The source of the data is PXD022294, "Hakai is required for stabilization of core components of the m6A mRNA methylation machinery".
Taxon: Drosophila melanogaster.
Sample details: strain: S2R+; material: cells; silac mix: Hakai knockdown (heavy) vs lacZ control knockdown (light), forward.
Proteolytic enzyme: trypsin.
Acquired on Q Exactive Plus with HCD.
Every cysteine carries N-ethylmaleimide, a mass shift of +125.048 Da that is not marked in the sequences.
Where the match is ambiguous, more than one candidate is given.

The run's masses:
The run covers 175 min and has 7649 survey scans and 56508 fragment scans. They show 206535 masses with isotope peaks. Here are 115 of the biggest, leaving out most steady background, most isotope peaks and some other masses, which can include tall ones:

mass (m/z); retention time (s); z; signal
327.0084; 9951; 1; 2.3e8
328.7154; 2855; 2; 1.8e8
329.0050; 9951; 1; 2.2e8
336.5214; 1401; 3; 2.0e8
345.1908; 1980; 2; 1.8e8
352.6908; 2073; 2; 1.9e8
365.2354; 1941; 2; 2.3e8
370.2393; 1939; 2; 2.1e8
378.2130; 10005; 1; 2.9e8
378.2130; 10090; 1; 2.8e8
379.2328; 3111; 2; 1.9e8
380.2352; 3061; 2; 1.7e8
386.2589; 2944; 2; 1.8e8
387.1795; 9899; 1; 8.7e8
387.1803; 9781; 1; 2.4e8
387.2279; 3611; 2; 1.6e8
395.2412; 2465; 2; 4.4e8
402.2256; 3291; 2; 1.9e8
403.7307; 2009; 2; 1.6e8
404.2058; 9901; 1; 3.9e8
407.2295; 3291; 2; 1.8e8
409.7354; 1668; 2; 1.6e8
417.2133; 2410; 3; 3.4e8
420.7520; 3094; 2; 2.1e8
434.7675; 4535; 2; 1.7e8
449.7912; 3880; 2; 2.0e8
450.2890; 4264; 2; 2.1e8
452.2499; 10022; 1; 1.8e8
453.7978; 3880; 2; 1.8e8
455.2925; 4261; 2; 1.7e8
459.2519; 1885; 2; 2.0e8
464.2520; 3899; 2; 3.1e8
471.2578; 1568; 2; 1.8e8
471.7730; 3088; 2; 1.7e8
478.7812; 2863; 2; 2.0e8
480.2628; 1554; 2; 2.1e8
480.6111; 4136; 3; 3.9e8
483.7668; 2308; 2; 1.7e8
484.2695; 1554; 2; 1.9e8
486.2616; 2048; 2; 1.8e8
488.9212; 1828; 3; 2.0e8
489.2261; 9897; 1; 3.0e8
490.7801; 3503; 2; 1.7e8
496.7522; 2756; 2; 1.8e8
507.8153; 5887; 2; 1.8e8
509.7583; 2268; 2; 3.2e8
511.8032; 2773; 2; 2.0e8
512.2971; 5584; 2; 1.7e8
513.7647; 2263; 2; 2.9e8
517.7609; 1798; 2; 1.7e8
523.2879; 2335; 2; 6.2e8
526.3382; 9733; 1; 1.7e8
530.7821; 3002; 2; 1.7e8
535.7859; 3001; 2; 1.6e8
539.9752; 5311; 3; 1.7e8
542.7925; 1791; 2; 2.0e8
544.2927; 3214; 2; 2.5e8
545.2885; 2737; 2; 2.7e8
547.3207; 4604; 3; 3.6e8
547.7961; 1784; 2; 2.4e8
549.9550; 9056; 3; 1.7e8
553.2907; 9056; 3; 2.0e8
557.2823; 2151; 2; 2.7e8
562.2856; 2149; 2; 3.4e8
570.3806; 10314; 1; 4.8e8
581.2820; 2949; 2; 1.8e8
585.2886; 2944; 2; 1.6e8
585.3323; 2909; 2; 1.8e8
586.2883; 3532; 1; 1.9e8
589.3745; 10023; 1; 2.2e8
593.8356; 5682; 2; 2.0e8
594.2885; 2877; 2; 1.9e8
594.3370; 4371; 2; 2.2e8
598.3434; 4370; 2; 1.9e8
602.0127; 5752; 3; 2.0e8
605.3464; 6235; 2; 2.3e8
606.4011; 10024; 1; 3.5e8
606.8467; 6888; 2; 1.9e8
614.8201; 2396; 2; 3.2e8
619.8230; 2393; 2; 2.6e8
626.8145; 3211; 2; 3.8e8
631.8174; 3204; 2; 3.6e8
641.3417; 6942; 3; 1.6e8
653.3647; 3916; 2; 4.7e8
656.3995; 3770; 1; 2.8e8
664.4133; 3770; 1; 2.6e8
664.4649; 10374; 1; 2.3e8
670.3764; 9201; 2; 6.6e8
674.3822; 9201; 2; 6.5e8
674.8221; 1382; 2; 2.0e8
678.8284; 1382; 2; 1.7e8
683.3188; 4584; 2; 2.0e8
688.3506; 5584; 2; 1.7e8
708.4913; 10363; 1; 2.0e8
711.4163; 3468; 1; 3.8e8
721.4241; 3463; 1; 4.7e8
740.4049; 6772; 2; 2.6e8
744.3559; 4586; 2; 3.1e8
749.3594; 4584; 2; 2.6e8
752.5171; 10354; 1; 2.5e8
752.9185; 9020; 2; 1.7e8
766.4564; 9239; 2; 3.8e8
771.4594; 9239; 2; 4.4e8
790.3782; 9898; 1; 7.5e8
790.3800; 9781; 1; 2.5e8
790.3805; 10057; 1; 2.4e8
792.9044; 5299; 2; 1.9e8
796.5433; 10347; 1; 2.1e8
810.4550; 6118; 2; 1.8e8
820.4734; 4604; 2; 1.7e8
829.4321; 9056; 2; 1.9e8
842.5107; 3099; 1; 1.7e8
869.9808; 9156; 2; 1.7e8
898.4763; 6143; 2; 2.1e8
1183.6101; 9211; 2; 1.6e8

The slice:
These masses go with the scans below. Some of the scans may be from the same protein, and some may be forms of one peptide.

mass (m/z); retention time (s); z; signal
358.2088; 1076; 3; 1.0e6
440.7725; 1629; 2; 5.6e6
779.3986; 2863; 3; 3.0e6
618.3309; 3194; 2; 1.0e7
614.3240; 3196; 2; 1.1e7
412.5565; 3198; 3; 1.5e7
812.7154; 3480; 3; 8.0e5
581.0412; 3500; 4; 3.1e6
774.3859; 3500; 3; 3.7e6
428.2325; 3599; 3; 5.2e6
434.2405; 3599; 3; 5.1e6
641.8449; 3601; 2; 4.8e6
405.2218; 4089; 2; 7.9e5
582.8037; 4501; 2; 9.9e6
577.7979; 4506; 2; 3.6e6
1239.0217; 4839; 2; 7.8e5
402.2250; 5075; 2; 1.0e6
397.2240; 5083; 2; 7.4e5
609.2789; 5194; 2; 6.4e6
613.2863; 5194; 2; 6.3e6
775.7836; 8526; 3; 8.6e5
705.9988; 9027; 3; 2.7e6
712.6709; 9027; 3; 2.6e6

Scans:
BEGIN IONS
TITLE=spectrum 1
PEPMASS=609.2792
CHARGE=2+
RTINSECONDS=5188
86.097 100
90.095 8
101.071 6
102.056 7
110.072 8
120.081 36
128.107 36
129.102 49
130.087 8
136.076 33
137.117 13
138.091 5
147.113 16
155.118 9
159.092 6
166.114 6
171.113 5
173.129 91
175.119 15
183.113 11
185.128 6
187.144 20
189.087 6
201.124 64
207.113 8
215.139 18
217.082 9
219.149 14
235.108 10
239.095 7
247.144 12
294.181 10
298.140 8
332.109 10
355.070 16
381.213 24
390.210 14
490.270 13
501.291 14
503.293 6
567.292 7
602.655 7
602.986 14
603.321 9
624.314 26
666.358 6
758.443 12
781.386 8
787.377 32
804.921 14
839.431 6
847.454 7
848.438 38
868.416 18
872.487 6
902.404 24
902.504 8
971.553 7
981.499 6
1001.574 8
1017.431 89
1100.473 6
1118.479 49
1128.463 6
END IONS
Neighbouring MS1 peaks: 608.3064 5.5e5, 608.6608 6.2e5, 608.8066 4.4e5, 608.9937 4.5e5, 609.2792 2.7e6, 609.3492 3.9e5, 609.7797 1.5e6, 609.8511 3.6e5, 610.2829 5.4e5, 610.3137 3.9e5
What each peak is: 147.113 -> y1, 294.181 -> y2, 381.213 -> y3, 567.292 -> y4, 624.314 -> y5, 787.377 -> y6, 902.404 -> y7, 1017.431 -> y8, 1118.479 -> y9, 201.124 -> b2, 129.102 -> y1-H2O, 130.087 -> y1-NH3, 1100.473 -> y9-H2O, 183.113 -> b2-H2O, 298.140 -> b3-H2O, 173.129 -> a2, 189.087 -> internal TD-CO, 207.113 -> internal SF-CO, 217.082 -> internal TD, 235.108 -> internal SF, 332.109 -> internal TDD, 120.081 -> F immonium, 136.076 -> Y immonium, 159.092 -> W immonium
Candidate: VTDDYGWSFK
Est. probability: 0.99

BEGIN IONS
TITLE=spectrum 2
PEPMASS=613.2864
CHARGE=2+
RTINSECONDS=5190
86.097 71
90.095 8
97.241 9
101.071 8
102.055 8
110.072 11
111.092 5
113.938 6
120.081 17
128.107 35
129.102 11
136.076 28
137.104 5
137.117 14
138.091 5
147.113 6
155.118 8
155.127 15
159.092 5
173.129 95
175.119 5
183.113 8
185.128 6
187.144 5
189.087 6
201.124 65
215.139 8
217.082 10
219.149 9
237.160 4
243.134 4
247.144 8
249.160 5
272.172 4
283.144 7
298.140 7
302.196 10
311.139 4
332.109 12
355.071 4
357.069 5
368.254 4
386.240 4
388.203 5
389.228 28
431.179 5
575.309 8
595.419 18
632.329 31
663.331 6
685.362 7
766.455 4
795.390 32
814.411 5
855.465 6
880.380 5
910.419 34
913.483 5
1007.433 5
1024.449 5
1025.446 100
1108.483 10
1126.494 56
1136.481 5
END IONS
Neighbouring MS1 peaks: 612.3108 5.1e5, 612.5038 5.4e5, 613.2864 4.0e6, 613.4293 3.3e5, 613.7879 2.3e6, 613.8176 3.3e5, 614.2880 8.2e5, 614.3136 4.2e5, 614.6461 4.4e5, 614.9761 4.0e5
Relative to scan 1, the neutral mass is about 8.01 Da heavier. Shared peaks include scan 1's b2. Shifted by that mass: scan 1's y1 to 155.127, y2 to 302.196, y3 to 389.228, y4 to 575.309, y5 to 632.329.
What each peak is: 155.127 -> y1, 302.196 -> y2, 389.228 -> y3, 575.309 -> y4, 632.329 -> y5, 795.390 -> y6, 910.419 -> y7, 1025.446 -> y8, 1126.494 -> y9, 201.124 -> b2, 431.179 -> b4, 137.117 -> y1-H2O, 1007.433 -> y8-H2O, 1108.483 -> y9-H2O, 183.113 -> b2-H2O, 298.140 -> b3-H2O, 173.129 -> a2, 189.087 -> internal TD-CO, 217.082 -> internal TD, 332.109 -> internal TDD, 120.081 -> F immonium, 136.076 -> Y immonium, 159.092 -> W immonium
Candidate: VTDDYGWSFK(+8.01)
Est. probability: 0.99

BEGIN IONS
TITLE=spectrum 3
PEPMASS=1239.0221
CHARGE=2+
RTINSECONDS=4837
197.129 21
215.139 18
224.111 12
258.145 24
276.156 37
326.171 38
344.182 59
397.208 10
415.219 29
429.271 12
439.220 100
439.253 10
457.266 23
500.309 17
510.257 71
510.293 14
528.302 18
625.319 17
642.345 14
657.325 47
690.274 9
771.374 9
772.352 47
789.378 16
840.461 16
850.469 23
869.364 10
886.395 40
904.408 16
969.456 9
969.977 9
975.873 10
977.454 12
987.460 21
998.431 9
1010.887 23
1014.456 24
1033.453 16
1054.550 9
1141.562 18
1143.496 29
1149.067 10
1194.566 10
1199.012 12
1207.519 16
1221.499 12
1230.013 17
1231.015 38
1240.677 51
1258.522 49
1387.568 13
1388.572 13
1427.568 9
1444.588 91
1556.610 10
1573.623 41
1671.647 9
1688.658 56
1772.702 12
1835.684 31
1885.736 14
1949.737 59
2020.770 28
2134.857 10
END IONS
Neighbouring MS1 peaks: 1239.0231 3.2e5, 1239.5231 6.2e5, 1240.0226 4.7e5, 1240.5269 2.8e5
What each peak is: 276.156 -> y2, 439.220 -> y3, 510.257 -> y4, 657.325 -> y5, 772.352 -> y6, 886.395 -> y7, 1014.456 -> y8, 1143.496 -> y9, 1258.522 -> y10, 1387.568 -> y11, 1444.588 -> y12, 1573.623 -> y13, 1688.658 -> y14, 1835.684 -> y15, 1949.737 -> y16, 2020.770 -> y17, 1010.887 -> y17^2, 215.139 -> b2, 344.182 -> b3, 457.266 -> b4, 528.302 -> b5, 642.345 -> b6, 789.378 -> b7, 904.408 -> b8, 1033.453 -> b9, 258.145 -> y2-H2O, 869.364 -> y7-NH3, 1427.568 -> y12-NH3, 1556.610 -> y13-NH3, 1885.736 -> y16-CH4SO, 197.129 -> b2-H2O, 326.171 -> b3-H2O, 439.253 -> b4-H2O, 510.293 -> b5-H2O, 625.319 -> b6-NH3, 771.374 -> b7-H2O, 969.456 -> b9-CH4SO, 429.271 -> a4, 500.309 -> a5, 1230.013 -> p-H2O^2, 415.219 -> internal TELA, 1388.572 -> y11 M+1
Candidate: LTELANM(+15.99)DEGEDEQNDFAYEK
Est. probability: 0.99

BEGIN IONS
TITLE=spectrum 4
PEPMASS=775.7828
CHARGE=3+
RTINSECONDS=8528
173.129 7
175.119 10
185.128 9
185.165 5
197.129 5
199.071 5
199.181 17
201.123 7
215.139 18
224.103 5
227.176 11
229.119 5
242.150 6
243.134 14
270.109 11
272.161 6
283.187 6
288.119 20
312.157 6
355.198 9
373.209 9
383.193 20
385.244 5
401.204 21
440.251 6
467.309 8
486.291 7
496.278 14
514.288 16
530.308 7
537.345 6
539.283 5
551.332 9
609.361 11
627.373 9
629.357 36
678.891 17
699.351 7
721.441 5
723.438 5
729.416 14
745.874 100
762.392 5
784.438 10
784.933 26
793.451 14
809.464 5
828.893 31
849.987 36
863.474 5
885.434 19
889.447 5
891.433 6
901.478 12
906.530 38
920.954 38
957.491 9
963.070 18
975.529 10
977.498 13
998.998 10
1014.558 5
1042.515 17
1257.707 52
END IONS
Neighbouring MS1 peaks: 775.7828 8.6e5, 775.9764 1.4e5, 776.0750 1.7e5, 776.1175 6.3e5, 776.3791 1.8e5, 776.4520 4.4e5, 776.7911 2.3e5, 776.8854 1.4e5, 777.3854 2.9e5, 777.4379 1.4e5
What each peak is: 283.187 -> y2, 467.309 -> y4, 809.464 -> y7, 530.308 -> y9^2, 1257.707 -> y11, 629.357 -> y11^2, 678.891 -> y12^2, 729.416 -> y13^2, 793.451 -> y14^2, 849.987 -> y15^2, 906.530 -> y16^2, 963.070 -> y17^2, 288.119 -> b3, 401.204 -> b4, 514.288 -> b5, 627.373 -> b6, 784.438 -> y14-H2O^2, 784.933 -> y14-NH3^2, 199.071 -> b2-H2O, 270.109 -> b3-H2O, 383.193 -> b4-H2O, 496.278 -> b5-H2O, 609.361 -> b6-H2O, 373.209 -> a4, 486.291 -> a5, 173.129 -> internal TV-CO, 185.128 -> internal AL, 197.129 -> internal VP, 199.181 -> internal LI-CO, 201.123 -> internal TV, 227.176 -> internal LI, 242.150 -> internal LQ, 272.161 -> internal SAL, 385.244 -> internal SALI
Candidate: ESALILLQTVPTHIQVDAIQK(+8.01)
Est. probability: 0.99

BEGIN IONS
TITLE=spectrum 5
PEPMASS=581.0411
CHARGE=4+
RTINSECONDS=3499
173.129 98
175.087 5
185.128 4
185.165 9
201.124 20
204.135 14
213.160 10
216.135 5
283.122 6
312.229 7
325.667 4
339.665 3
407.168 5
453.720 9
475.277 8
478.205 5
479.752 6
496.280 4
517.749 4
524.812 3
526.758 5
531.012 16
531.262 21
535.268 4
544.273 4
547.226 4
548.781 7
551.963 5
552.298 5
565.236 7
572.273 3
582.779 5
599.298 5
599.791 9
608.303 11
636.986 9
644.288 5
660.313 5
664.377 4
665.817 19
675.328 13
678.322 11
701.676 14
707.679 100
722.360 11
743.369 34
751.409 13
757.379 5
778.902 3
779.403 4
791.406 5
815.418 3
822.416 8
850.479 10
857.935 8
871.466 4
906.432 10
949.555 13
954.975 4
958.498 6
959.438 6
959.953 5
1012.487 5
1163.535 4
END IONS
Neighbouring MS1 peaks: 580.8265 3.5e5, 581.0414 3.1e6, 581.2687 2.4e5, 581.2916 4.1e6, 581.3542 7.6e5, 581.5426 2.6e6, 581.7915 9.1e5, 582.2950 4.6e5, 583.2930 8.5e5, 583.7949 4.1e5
What each peak is: 204.135 -> y2, 743.369 -> y7, 871.466 -> y8, 958.498 -> y9, 479.752 -> y9^2, 544.273 -> y10^2, 608.303 -> y11^2, 665.817 -> y12^2, 722.360 -> y13^2, 778.902 -> y14^2, 822.416 -> y15^2, 857.935 -> y16^2, 954.975 -> y18^2, 636.986 -> y18^3, 1012.487 -> y19^2, 675.328 -> y19^3, 707.679 -> y20^3, 531.012 -> y20^4, 201.124 -> b2, 678.322 -> b7, 339.665 -> b7^2, 535.268 -> y10-H2O^2, 599.298 -> y11-H2O^2, 599.791 -> y11-NH3^2, 660.313 -> b7-H2O, 173.129 -> a2, 216.135 -> internal SK, 407.168 -> internal PN(+0.98)GH, 478.205 -> internal PN(+0.98)GHA, 565.236 -> internal PN(+0.98)GHAS, 531.262 -> y20^4 M+1, 779.403 -> y14^2 M+1
Candidate: SIPN(+0.98)GHASILDQESKPNQAEGK
Est. probability: 0.98

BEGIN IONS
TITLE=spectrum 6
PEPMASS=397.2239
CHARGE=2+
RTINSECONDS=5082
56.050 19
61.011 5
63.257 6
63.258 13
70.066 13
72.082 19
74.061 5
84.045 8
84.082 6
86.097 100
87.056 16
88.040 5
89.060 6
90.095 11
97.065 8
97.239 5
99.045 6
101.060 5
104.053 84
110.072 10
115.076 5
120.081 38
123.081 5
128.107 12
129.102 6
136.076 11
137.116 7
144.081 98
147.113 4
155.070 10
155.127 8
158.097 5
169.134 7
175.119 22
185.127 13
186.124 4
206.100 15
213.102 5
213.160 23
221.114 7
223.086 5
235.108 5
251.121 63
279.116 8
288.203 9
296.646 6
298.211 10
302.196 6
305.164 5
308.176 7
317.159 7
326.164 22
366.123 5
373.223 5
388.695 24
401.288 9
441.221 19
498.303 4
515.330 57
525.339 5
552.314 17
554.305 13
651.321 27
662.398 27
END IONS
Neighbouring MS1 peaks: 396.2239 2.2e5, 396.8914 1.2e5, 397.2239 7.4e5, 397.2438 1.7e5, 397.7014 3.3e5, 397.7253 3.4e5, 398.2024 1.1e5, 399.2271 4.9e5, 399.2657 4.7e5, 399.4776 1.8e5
What each peak is: 175.119 -> y1, 288.203 -> y2, 401.288 -> y3, 515.330 -> y5, 662.398 -> y6, 279.116 -> b2, 498.303 -> y5-NH3, 251.121 -> a2, 86.097 -> L/I immonium, 104.053 -> M immonium, 120.081 -> F immonium
Candidate: MFGGLLR
Est. probability: 0.95

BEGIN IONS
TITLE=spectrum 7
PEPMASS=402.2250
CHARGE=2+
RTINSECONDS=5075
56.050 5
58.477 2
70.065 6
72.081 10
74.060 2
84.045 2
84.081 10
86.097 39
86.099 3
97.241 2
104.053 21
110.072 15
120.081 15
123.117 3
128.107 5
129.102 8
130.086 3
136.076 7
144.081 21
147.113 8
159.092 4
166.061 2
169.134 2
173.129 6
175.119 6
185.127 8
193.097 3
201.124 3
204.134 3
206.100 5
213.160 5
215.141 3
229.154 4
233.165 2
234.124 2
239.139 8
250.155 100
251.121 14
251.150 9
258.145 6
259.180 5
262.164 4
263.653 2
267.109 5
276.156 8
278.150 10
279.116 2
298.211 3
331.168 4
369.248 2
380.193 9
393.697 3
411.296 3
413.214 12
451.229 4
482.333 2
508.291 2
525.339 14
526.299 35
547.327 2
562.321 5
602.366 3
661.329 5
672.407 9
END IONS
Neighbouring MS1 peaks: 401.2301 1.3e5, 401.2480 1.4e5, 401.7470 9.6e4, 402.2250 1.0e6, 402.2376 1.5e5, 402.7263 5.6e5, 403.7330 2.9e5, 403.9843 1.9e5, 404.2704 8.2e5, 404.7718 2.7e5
Compared with scan 6, this peptide measures about 10.00 Da heavier. The peaks in common include scan 6's b2. Shifted by that mass: scan 6's y1 to 185.127, y2 to 298.211, y3 to 411.296, y5 to 525.339, y6 to 672.407.
What each peak is: 185.127 -> y1, 298.211 -> y2, 411.296 -> y3, 525.339 -> y5, 672.407 -> y6, 279.116 -> b2, 251.121 -> a2, 86.097 -> L/I immonium, 104.053 -> M immonium, 120.081 -> F immonium
Candidate: MFGGLLR(+10.01)
Est. probability: 0.50

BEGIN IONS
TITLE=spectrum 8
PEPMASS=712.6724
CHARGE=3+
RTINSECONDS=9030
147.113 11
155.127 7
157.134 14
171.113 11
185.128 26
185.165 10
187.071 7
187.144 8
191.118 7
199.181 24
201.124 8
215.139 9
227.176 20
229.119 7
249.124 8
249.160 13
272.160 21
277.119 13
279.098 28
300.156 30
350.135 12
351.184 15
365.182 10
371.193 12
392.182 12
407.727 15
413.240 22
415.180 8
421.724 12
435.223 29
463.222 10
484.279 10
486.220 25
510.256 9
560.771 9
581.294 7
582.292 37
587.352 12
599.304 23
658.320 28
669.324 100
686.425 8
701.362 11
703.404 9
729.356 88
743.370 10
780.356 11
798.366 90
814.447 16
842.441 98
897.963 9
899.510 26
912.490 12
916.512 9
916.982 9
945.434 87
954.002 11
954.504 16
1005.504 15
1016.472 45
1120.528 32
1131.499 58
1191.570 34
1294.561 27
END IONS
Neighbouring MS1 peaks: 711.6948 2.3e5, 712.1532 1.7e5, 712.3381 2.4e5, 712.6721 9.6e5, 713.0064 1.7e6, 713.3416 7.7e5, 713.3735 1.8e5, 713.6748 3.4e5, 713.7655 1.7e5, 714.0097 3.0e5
What each peak is: 185.128 -> y1, 272.160 -> y2, 435.223 -> y3, 582.292 -> y4, 669.324 -> y5, 798.366 -> y6, 945.434 -> y7, 1016.472 -> y8, 1131.499 -> y9, 1294.561 -> y10, 658.320 -> b6, 729.356 -> b7, 365.182 -> b7^2, 842.441 -> b8, 421.724 -> b8^2, 1005.504 -> b9, 1120.528 -> b10, 560.771 -> b10^2, 1191.570 -> b11, 780.356 -> y6-H2O, 701.362 -> a7, 814.447 -> a8, 171.113 -> internal VA, 187.071 -> internal DA, 249.124 -> internal FE-CO, 277.119 -> internal FE, 279.098 -> internal YD, 350.135 -> internal YDA, 392.182 -> internal LYD, 463.222 -> internal ALYD
Candidate: GR(+10.01)DGYVALYDAFESFYSR(+10.01)
Est. probability: 0.99

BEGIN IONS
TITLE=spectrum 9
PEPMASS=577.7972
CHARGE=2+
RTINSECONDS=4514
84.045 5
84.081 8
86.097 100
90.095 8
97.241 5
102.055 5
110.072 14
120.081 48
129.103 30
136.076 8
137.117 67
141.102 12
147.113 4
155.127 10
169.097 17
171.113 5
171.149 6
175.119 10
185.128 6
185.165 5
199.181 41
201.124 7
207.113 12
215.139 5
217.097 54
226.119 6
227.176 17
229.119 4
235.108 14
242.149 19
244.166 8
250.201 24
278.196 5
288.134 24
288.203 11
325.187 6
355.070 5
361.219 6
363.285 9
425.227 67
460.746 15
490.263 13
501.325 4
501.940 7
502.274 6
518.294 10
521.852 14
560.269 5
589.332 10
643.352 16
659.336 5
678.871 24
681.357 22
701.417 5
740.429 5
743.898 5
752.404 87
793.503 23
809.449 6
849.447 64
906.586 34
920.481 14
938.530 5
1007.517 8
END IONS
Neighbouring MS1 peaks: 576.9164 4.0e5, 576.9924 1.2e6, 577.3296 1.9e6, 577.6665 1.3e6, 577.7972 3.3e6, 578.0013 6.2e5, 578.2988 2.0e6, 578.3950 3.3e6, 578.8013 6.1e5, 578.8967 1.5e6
What each peak is: 175.119 -> y1, 288.203 -> y2, 518.294 -> y4, 681.357 -> y5, 849.447 -> y7, 425.227 -> y7^2, 920.481 -> y8, 460.746 -> y8^2, 1007.517 -> y9, 235.108 -> b2, 217.097 -> b2-H2O, 288.134 -> b3-H2O, 207.113 -> a2, 141.102 -> internal AP-CO, 169.097 -> internal AP, 84.045 -> E-H2O immonium, 86.097 -> L/I immonium, 102.055 -> E immonium, 120.081 -> F immonium, 136.076 -> Y immonium
Candidate: FSAPAYTEIR
Est. probability: 0.99

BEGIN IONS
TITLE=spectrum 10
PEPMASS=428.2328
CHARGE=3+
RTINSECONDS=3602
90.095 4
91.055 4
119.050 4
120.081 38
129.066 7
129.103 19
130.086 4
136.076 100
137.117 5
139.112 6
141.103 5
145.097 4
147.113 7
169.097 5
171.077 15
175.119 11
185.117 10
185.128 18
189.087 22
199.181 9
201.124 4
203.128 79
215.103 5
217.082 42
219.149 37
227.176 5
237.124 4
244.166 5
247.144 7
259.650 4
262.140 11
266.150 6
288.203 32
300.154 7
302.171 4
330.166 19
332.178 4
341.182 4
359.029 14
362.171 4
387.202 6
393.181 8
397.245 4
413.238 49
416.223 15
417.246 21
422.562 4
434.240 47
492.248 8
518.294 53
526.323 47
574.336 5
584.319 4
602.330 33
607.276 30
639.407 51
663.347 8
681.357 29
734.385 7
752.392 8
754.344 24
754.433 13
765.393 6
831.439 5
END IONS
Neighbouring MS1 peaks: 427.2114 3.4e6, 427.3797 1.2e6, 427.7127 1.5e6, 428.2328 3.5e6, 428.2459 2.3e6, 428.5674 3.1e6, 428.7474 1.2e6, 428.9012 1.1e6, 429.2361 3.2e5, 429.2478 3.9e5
Relative to scan 9, this peptide measures about 128.10 Da heavier. Recurring here: that scan's y1, y2, y4 and y5.
What each peak is: 175.119 -> y1, 288.203 -> y2, 417.246 -> y3, 518.294 -> y4, 259.650 -> y4^2, 681.357 -> y5, 341.182 -> y5^2, 752.392 -> y6, 434.240 -> b4, 266.150 -> b5^2, 602.330 -> b6, 765.393 -> b7, 663.347 -> y5-H2O, 332.178 -> y5-H2O^2, 734.385 -> y6-H2O, 831.439 -> y7-H2O, 584.319 -> b6-H2O, 574.336 -> a6, 141.103 -> internal AP-CO, 169.097 -> internal AP, 120.081 -> F immonium, 136.076 -> Y immonium
Candidate: KFSAPAYTEIR
Est. probability: 0.99

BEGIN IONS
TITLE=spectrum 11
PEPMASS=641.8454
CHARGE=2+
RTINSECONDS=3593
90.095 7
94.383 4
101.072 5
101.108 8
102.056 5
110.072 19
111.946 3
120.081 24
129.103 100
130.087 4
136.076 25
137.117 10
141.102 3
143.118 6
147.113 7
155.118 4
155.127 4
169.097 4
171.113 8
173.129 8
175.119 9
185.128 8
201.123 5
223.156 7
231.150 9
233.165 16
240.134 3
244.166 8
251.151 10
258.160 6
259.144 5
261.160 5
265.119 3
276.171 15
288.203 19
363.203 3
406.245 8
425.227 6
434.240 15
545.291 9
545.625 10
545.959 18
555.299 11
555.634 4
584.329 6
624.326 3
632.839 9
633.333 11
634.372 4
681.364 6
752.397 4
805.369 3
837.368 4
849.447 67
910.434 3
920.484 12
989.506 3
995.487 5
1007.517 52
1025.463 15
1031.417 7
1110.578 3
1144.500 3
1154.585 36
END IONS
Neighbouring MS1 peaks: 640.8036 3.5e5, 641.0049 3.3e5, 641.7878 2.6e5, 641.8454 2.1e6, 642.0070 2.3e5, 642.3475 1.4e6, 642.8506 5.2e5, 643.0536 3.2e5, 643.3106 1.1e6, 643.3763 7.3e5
Same neutral mass as scan 10, in a different charge state and at about the same time. Recurring here: scan 10's b4, y1, y2, y5 and y6.
What each peak is: 175.119 -> y1, 288.203 -> y2, 681.364 -> y5, 752.397 -> y6, 849.447 -> y7, 425.227 -> y7^2, 920.484 -> y8, 1007.517 -> y9, 1154.585 -> y10, 276.171 -> b2, 363.203 -> b3, 434.240 -> b4, 995.487 -> b9, 989.506 -> y9-H2O, 258.160 -> b2-H2O, 259.144 -> b2-NH3, 101.108 -> a1, 406.245 -> a4, 632.839 -> p-H2O^2, 633.333 -> p-NH3^2, 141.102 -> internal AP-CO, 169.097 -> internal AP, 240.134 -> internal APA, 265.119 -> internal YT, 102.056 -> E immonium, 120.081 -> F immonium, 136.076 -> Y immonium
Candidate: KFSAPAYTEIR
Est. probability: 0.99

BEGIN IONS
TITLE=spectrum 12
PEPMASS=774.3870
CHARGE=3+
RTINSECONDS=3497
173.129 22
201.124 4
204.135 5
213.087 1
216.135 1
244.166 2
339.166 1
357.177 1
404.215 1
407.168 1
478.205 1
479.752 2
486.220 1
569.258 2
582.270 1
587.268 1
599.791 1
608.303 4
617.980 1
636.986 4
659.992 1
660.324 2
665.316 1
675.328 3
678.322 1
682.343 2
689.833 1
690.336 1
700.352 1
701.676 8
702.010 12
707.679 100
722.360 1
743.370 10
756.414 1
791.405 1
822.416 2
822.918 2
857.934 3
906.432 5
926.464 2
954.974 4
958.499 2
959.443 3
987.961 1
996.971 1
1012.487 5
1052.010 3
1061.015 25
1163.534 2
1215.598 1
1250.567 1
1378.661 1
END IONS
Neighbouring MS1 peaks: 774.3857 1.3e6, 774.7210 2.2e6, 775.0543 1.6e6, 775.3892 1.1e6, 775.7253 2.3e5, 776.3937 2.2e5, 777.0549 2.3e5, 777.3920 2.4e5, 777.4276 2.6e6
The same neutral mass as scan 5, in a different charge state and at about the same time. Shared peaks include scan 5's y11^2, y13^2, y15^2, y16^2, y18^2, y19^2, y19^3 and y20^3.
What each peak is: 204.135 -> y2, 404.215 -> y4, 743.370 -> y7, 958.499 -> y9, 479.752 -> y9^2, 1215.598 -> y11, 608.303 -> y11^2, 722.360 -> y13^2, 822.416 -> y15^2, 857.934 -> y16^2, 926.464 -> y17^2, 954.974 -> y18^2, 1012.487 -> y19^2, 675.328 -> y19^3, 1061.015 -> y20^2, 707.679 -> y20^3, 201.124 -> b2, 678.322 -> b7, 599.791 -> y11-NH3^2, 1052.010 -> y20-H2O^2, 173.129 -> a2, 357.177 -> internal LDQ, 407.168 -> internal PN(+0.98)GH, 478.205 -> internal PN(+0.98)GHA, 486.220 -> internal LDQE, 822.918 -> y15^2 M+1
Candidate: SIPN(+0.98)GHASILDQESKPNQAEGK
Est. probability: 0.98

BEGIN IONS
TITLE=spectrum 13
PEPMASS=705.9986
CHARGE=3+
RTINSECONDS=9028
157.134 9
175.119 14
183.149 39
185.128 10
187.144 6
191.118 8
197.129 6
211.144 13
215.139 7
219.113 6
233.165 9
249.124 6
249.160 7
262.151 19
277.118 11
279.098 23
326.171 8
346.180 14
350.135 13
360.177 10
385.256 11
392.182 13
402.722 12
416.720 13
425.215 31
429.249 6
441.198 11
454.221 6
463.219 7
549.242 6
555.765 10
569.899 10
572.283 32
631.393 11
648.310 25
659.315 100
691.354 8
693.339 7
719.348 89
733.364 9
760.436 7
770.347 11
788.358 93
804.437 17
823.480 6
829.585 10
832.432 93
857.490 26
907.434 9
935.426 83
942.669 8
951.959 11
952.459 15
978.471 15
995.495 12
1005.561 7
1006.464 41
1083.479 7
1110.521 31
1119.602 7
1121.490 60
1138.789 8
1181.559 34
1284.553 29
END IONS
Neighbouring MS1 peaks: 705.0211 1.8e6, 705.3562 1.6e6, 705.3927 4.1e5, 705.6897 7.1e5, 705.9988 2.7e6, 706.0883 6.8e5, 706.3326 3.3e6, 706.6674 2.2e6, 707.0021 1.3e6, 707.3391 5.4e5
What each peak is: 175.119 -> y1, 262.151 -> y2, 425.215 -> y3, 572.283 -> y4, 659.315 -> y5, 788.358 -> y6, 935.426 -> y7, 1006.464 -> y8, 1121.490 -> y9, 1284.553 -> y10, 549.242 -> b5, 648.310 -> b6, 719.348 -> b7, 360.177 -> b7^2, 832.432 -> b8, 416.720 -> b8^2, 995.495 -> b9, 1110.521 -> b10, 555.765 -> b10^2, 1181.559 -> b11, 770.347 -> y6-H2O, 978.471 -> b9-NH3, 691.354 -> a7, 804.437 -> a8, 157.134 -> internal AL-CO, 185.128 -> internal AL, 191.118 -> internal AF-CO, 219.113 -> internal AF, 249.124 -> internal FE-CO, 277.118 -> internal FE, 279.098 -> internal YD, 350.135 -> internal YDA, 392.182 -> internal LYD, 463.219 -> internal ALYD
Candidate: GRDGYVALYDAFESFYSR
Est. probability: 0.99

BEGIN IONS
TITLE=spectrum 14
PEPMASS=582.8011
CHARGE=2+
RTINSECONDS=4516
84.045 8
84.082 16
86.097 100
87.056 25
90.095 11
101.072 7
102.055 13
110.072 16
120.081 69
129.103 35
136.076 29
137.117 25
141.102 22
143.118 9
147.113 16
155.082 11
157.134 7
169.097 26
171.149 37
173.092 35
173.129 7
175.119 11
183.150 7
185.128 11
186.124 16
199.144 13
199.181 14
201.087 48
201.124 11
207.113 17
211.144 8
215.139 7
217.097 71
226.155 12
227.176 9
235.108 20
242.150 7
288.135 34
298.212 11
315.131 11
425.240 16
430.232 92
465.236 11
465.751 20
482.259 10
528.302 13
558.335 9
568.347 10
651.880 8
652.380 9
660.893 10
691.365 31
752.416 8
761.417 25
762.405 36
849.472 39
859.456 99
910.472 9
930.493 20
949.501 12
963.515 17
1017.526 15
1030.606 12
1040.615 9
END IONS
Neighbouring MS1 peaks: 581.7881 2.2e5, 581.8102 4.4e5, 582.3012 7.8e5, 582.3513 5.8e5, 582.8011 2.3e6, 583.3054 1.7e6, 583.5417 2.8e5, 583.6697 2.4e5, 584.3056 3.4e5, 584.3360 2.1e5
Compared with scan 9, this peptide measures about 10.01 Da heavier. Recurring here: that scan's b2. Moved by the same mass: that scan's y1 to 185.128, y2 to 298.212, y4 to 528.302, y5 to 691.365, y7 to 859.456.
What each peak is: 185.128 -> y1, 298.212 -> y2, 528.302 -> y4, 691.365 -> y5, 762.405 -> y6, 859.456 -> y7, 430.232 -> y7^2, 930.493 -> y8, 465.751 -> y8^2, 1017.526 -> y9, 235.108 -> b2, 217.097 -> b2-H2O, 288.135 -> b3-H2O, 207.113 -> a2, 141.102 -> internal AP-CO, 169.097 -> internal AP, 84.045 -> E-H2O immonium, 86.097 -> L/I immonium, 102.055 -> E immonium, 120.081 -> F immonium, 136.076 -> Y immonium
Candidate: FSAPAYTEIR(+10.01)
Est. probability: 0.99

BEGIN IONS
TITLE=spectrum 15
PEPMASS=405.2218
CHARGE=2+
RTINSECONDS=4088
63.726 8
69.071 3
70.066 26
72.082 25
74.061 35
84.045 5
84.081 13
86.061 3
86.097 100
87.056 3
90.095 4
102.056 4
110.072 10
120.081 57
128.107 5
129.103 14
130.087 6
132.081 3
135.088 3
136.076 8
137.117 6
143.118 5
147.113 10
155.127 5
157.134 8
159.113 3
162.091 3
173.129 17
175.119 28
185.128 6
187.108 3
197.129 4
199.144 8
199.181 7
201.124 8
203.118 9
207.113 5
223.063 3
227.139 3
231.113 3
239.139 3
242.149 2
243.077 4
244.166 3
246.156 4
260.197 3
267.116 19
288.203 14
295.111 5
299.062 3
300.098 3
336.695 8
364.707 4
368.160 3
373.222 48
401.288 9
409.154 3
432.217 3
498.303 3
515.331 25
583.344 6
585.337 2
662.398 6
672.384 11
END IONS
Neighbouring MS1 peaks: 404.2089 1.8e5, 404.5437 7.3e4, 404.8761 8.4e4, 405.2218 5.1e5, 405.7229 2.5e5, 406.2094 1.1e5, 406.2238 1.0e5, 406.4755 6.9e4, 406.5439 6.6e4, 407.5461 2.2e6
Compared with scan 6, this peptide measures about 16.00 Da heavier. Recurring here: that scan's y1, y2, y3, y5 and y6. Shifted by that mass: scan 6's b2 to 295.111.
What each peak is: 175.119 -> y1, 288.203 -> y2, 401.288 -> y3, 515.331 -> y5, 662.398 -> y6, 295.111 -> b2, 409.154 -> b4, 498.303 -> y5-NH3, 231.113 -> b2-CH4SO, 267.116 -> a2, 373.222 -> p-CH4SO^2, 86.097 -> L/I immonium, 120.081 -> F immonium
Candidate: M(+15.99)FGGLLR
Est. probability: 0.98

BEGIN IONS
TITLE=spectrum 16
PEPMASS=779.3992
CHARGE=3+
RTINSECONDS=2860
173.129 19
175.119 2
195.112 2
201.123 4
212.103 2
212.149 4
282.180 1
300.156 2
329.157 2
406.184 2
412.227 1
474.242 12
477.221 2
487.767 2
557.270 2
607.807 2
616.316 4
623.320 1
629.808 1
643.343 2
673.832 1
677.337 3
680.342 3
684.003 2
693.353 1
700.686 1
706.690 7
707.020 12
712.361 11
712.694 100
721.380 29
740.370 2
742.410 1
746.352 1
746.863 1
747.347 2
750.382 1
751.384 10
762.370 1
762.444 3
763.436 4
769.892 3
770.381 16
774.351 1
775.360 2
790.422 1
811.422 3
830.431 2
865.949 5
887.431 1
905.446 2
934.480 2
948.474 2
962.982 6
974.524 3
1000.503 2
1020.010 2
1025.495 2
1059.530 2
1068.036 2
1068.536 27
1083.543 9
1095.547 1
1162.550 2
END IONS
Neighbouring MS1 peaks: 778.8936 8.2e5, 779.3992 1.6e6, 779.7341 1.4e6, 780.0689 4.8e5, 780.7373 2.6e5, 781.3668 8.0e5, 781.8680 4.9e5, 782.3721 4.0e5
Relative to scan 12, the neutral mass is about 15.04 Da heavier. The peaks in common include that scan's b2. Shifted by that mass, divided by the ion's charge: scan 12's y19^2 to 1020.010, y19^3 to 680.342, y20^2 to 1068.536, y20^3 to 712.694.
What each peak is: 212.149 -> y2, 751.384 -> y7, 974.524 -> y9, 487.767 -> y9^2, 616.316 -> y11^2, 673.832 -> y12^2, 830.431 -> y15^2, 865.949 -> y16^2, 934.480 -> y17^2, 1020.010 -> y19^2, 680.342 -> y19^3, 1068.536 -> y20^2, 712.694 -> y20^3, 201.123 -> b2, 677.337 -> b7, 962.982 -> b18^2, 607.807 -> y11-NH3^2, 1059.530 -> y20-H2O^2, 746.352 -> b8-H2O, 747.347 -> b8-NH3, 173.129 -> a2, 406.184 -> internal PNGH, 477.221 -> internal PNGHA
Candidate: SIPNGHASILDQESK(+8.01)PNQAEGK(+8.01)
Est. probability: 0.99

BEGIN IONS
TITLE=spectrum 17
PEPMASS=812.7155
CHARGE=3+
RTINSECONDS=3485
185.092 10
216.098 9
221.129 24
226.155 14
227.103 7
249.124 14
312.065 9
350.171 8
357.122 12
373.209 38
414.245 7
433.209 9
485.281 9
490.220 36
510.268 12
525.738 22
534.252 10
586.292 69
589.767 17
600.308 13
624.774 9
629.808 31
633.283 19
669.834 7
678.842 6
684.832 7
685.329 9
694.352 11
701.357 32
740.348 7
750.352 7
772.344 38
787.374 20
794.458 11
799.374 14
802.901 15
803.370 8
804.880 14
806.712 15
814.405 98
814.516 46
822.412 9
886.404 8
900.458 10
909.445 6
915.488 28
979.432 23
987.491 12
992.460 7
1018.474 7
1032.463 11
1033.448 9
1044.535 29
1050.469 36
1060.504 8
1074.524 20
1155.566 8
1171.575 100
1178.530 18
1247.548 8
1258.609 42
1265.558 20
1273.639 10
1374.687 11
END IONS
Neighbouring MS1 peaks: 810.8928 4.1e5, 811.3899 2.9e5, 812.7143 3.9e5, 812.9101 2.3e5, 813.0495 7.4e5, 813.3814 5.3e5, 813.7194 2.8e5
What each peak is: 373.209 -> y3, 510.268 -> y4, 787.374 -> y6, 900.458 -> y7, 987.491 -> y8, 1074.524 -> y9, 1171.575 -> y10, 586.292 -> y10^2, 1258.609 -> y11, 629.808 -> y11^2, 357.122 -> b2, 979.432 -> b8, 490.220 -> b8^2, 1050.469 -> b9, 525.738 -> b9^2, 1178.530 -> b10, 589.767 -> b10^2, 1265.558 -> b11, 633.283 -> b11^2, 1032.463 -> b18^2, 684.832 -> y12-H2O^2, 685.329 -> y12-NH3^2, 1033.448 -> b9-NH3, 1247.548 -> b11-H2O, 624.774 -> b11-NH3^2, 806.712 -> p-H2O^3, 185.092 -> internal SP, 216.098 -> internal QS, 226.155 -> internal PK, 227.103 -> internal PE
Candidate: CQPKPANDAQSPSSINYHPEK
Est. probability: 0.99

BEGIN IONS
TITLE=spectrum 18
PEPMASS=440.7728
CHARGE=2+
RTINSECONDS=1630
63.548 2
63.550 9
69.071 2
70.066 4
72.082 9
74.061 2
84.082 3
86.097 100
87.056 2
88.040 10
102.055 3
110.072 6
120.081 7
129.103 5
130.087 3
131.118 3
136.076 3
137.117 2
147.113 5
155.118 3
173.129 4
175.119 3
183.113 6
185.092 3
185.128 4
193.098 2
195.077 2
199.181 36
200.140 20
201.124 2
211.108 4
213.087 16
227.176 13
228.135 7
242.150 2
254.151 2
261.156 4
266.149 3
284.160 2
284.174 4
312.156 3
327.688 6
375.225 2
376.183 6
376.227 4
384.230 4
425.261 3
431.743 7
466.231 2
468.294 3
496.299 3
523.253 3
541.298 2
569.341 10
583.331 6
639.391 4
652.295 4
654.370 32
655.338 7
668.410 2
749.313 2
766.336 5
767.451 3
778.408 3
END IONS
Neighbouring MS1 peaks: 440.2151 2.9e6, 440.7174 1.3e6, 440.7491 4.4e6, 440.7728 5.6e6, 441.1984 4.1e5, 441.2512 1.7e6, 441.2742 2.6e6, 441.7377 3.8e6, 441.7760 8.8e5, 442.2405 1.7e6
What each peak is: 175.119 -> y1, 425.261 -> y3, 496.299 -> y4, 583.331 -> y5, 654.370 -> y6, 327.688 -> y6^2, 767.451 -> y7, 384.230 -> y7^2, 227.176 -> b2, 375.225 -> y7-H2O^2, 199.181 -> a2, 185.128 -> internal IA, 86.097 -> L/I immonium, 110.072 -> H immonium
Candidate: IIASAHIR
Est. probability: 0.99

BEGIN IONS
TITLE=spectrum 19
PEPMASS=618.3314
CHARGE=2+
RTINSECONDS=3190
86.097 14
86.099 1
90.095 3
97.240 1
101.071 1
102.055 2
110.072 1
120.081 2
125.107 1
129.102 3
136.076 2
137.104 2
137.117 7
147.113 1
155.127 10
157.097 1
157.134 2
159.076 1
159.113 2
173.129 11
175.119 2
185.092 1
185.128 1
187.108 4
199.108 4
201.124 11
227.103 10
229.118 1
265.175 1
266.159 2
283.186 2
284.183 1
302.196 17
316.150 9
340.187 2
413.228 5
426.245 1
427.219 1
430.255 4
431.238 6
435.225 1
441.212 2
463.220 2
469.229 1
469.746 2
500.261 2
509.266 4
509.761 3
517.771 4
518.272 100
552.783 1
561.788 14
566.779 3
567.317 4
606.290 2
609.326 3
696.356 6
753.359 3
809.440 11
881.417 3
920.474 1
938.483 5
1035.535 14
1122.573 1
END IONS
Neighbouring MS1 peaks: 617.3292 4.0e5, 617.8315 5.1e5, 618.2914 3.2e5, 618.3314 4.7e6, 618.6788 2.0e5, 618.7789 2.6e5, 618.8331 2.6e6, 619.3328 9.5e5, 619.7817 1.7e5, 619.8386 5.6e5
What each peak is: 155.127 -> y1, 283.186 -> y2, 430.255 -> y3, 567.317 -> y4, 696.356 -> y5, 809.440 -> y6, 938.483 -> y7, 469.746 -> y7^2, 1035.535 -> y8, 518.272 -> y8^2, 1122.573 -> y9, 561.788 -> y9^2, 201.124 -> b2, 427.219 -> b4, 137.117 -> y1-H2O, 265.175 -> y2-H2O, 266.159 -> y2-NH3, 413.228 -> y3-NH3, 920.474 -> y7-H2O, 509.266 -> y8-H2O^2, 509.761 -> y8-NH3^2, 552.783 -> y9-H2O^2, 173.129 -> a2, 609.326 -> p-H2O^2, 157.097 -> internal SP-CO, 185.092 -> internal SP, 199.108 -> internal PE-CO, 227.103 -> internal PE, 340.187 -> internal PEL, 469.229 -> internal PELE, 606.290 -> internal PELEH, 753.359 -> internal PELEHF, 86.097 -> L/I immonium, 101.071 -> Q immonium, 102.055 -> E immonium, 110.072 -> H immonium, 120.081 -> F immonium
Candidate: LSPELEHFQK(+8.01)
Est. probability: 0.99

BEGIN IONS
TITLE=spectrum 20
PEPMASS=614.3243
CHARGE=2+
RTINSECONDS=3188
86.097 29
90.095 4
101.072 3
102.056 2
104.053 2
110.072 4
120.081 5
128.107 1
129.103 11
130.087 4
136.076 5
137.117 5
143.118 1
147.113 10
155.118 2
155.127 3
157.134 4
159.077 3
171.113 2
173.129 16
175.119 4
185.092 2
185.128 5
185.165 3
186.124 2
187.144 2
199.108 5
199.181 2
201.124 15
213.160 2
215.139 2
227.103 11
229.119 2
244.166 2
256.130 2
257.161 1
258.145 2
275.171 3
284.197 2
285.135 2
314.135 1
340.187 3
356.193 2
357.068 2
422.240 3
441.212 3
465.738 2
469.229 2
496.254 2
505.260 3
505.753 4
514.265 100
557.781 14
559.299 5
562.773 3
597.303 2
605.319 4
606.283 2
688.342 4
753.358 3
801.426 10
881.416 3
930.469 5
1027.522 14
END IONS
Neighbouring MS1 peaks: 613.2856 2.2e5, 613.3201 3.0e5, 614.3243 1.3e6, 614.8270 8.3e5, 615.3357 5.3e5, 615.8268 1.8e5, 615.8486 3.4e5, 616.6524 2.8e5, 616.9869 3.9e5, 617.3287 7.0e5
Compared with scan 19, the neutral mass is about 8.01 Da lighter. Recurring here: that scan's b2. Shifted by that mass: that scan's y1 to 147.113, y2 to 275.171, y3 to 422.240, y4 to 559.299, y5 to 688.342.
What each peak is: 147.113 -> y1, 275.171 -> y2, 422.240 -> y3, 559.299 -> y4, 688.342 -> y5, 801.426 -> y6, 930.469 -> y7, 465.738 -> y7^2, 1027.522 -> y8, 514.265 -> y8^2, 557.781 -> y9^2, 201.124 -> b2, 129.103 -> y1-H2O, 130.087 -> y1-NH3, 257.161 -> y2-H2O, 258.145 -> y2-NH3, 505.260 -> y8-H2O^2, 505.753 -> y8-NH3^2, 173.129 -> a2, 605.319 -> p-H2O^2, 185.092 -> internal SP, 199.108 -> internal PE-CO, 227.103 -> internal PE, 285.135 -> internal HF, 314.135 -> internal SPE, 340.187 -> internal PEL, 469.229 -> internal PELE, 753.358 -> internal PELEHF, 86.097 -> L/I immonium, 101.072 -> Q immonium, 102.056 -> E immonium, 110.072 -> H immonium, 120.081 -> F immonium
Candidate: LSPELEHFQK
Est. probability: 0.99

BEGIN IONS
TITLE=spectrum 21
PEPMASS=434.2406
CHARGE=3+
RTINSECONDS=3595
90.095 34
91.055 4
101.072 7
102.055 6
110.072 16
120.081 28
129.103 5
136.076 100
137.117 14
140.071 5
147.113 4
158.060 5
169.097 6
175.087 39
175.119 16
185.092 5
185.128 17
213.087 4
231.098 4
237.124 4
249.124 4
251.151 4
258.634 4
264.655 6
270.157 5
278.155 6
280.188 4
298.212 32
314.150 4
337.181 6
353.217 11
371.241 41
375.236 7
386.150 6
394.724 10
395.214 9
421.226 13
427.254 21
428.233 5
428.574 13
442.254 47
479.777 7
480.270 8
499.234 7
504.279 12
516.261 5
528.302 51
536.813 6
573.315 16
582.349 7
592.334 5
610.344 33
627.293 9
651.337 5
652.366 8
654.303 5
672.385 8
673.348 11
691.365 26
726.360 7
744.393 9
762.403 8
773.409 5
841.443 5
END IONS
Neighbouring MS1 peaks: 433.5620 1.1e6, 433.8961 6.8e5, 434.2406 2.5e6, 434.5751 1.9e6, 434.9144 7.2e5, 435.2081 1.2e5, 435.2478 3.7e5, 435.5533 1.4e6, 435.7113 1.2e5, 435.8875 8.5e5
Relative to scan 14, the neutral mass is about 136.11 Da heavier. The peaks in common include scan 14's y1, y2, y4, y5 and y6.
What each peak is: 185.128 -> y1, 298.212 -> y2, 427.254 -> y3, 528.302 -> y4, 264.655 -> y4^2, 691.365 -> y5, 762.403 -> y6, 442.254 -> b4, 270.157 -> b5^2, 610.344 -> b6, 773.409 -> b7, 337.181 -> y5-H2O^2, 744.393 -> y6-H2O, 841.443 -> y7-H2O, 421.226 -> y7-H2O^2, 592.334 -> b6-H2O, 582.349 -> a6, 428.233 -> p-H2O^3, 169.097 -> internal AP, 213.087 -> internal TE-H2O, 231.098 -> internal TE, 102.055 -> E immonium, 120.081 -> F immonium, 136.076 -> Y immonium
Candidate: K(+8.01)FSAPAYTEIR(+10.01)
Est. probability: 0.99

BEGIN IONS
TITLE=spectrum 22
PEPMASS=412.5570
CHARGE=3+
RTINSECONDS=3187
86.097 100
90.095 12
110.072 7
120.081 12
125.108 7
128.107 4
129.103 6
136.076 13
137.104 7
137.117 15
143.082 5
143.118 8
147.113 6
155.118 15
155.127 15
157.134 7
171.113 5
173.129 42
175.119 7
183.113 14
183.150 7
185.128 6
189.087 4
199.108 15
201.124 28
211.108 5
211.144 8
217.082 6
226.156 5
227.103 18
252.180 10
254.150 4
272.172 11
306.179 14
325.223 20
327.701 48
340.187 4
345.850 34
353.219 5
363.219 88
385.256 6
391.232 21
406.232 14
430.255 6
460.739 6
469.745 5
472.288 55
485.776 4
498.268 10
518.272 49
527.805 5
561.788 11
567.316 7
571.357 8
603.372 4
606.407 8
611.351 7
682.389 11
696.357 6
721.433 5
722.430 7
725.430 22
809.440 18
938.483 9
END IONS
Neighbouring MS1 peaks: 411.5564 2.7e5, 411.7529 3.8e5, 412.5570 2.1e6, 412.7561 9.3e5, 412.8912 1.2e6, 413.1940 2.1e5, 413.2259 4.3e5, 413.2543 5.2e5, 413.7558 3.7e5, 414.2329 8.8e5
Same neutral mass as scan 19, at another charge and at about the same time. The peaks in common include scan 19's y3, y4, y5, y6, y7, y7^2, y8^2 and y9^2.
What each peak is: 155.127 -> y1, 430.255 -> y3, 567.316 -> y4, 696.357 -> y5, 809.440 -> y6, 938.483 -> y7, 469.745 -> y7^2, 518.272 -> y8^2, 345.850 -> y8^3, 561.788 -> y9^2, 201.124 -> b2, 137.117 -> y1-H2O, 460.739 -> y7-H2O^2, 183.113 -> b2-H2O, 173.129 -> a2, 340.187 -> internal PEL, 86.097 -> L/I immonium, 110.072 -> H immonium, 120.081 -> F immonium
Candidate: LSPELEHFQK(+8.01)
Est. probability: 0.99

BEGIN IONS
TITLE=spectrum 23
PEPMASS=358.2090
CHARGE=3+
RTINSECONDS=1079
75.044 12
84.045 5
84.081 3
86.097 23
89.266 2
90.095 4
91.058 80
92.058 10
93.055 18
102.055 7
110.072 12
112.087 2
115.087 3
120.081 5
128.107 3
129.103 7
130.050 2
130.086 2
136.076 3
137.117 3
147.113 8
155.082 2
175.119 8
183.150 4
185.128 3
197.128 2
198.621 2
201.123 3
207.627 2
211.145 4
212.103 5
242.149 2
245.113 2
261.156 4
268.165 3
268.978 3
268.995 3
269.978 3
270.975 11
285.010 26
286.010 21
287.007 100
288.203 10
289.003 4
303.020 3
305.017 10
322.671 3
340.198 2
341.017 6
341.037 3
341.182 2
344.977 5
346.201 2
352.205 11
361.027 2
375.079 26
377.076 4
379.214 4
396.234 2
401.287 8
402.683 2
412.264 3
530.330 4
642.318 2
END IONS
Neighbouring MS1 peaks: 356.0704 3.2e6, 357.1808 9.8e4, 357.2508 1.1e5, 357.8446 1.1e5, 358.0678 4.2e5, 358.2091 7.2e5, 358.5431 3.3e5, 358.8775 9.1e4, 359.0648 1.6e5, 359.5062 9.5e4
What each peak is: 175.119 -> y1, 288.203 -> y2, 401.287 -> y3, 530.330 -> y4, 207.627 -> b3^2, 396.234 -> b3-H2O, 198.621 -> b3-H2O^2, 352.205 -> p-H2O^3, 84.045 -> E-H2O immonium, 84.081 -> K-NH3 immonium, 86.097 -> L/I immonium, 102.055 -> E immonium, 112.087 -> R-NH3 immonium
Candidate: RKEEELLR
Est. probability: 0.85

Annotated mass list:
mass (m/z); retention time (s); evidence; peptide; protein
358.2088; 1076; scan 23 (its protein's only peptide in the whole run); RKEEELLR; GH18325p (Q7K2Q5) (rests on one peptide)
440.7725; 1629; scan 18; IIASAHIR; ZnT63C
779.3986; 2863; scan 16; SIPNGHASILDQESK(+8.01)PNQAEGK(+8.01); lace
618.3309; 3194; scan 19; LSPELEHFQK(+8.01); lace
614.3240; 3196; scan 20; LSPELEHFQK; lace
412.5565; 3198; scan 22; LSPELEHFQK(+8.01); lace
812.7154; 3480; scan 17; CQPKPANDAQSPSSINYHPEK; lace
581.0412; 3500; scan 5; SIPN(+0.98)GHASILDQESKPNQAEGK; lace
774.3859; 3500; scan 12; SIPN(+0.98)GHASILDQESKPNQAEGK; lace
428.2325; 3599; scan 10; KFSAPAYTEIR; lace
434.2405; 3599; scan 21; K(+8.01)FSAPAYTEIR(+10.01); lace
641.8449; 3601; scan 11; KFSAPAYTEIR; lace
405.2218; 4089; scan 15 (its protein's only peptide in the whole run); M(+15.99)FGGLLR; Nuak (rests on one peptide)
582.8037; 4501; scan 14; FSAPAYTEIR(+10.01); lace
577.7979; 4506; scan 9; FSAPAYTEIR; lace
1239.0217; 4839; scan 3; LTELANM(+15.99)DEGEDEQNDFAYEK; ZnT63C
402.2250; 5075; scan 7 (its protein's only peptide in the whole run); MFGGLLR(+10.01) (uncertain); Nuak, if the peptide is right (rests on one peptide)
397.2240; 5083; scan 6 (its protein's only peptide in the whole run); MFGGLLR; Nuak (rests on one peptide)
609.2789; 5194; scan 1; VTDDYGWSFK; lace
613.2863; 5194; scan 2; VTDDYGWSFK(+8.01); lace
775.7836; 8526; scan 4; ESALILLQTVPTHIQVDAIQK(+8.01); ZnT63C
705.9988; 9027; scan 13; GRDGYVALYDAFESFYSR; lace
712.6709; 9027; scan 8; GR(+10.01)DGYVALYDAFESFYSR(+10.01); lace

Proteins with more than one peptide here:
- Scans 1, 2, 5, 8, 9, 10, 11, 12, 13, 14, 16, 17, 19, 20, 21 and 22: 7 peptides of serine C-palmitoyltransferase (lace, Q9V3F2). These scans cover residues 45-55, 59-79, 81-112, 153-170 and 198-207 of its 597 residues.
- Scans 3, 4 and 18: 3 peptides of Zinc transporter 63C, isoform F (ZnT63C, M9PEG6). These scans cover residues 154-174, 254-274 and 299-306 of its 545 residues.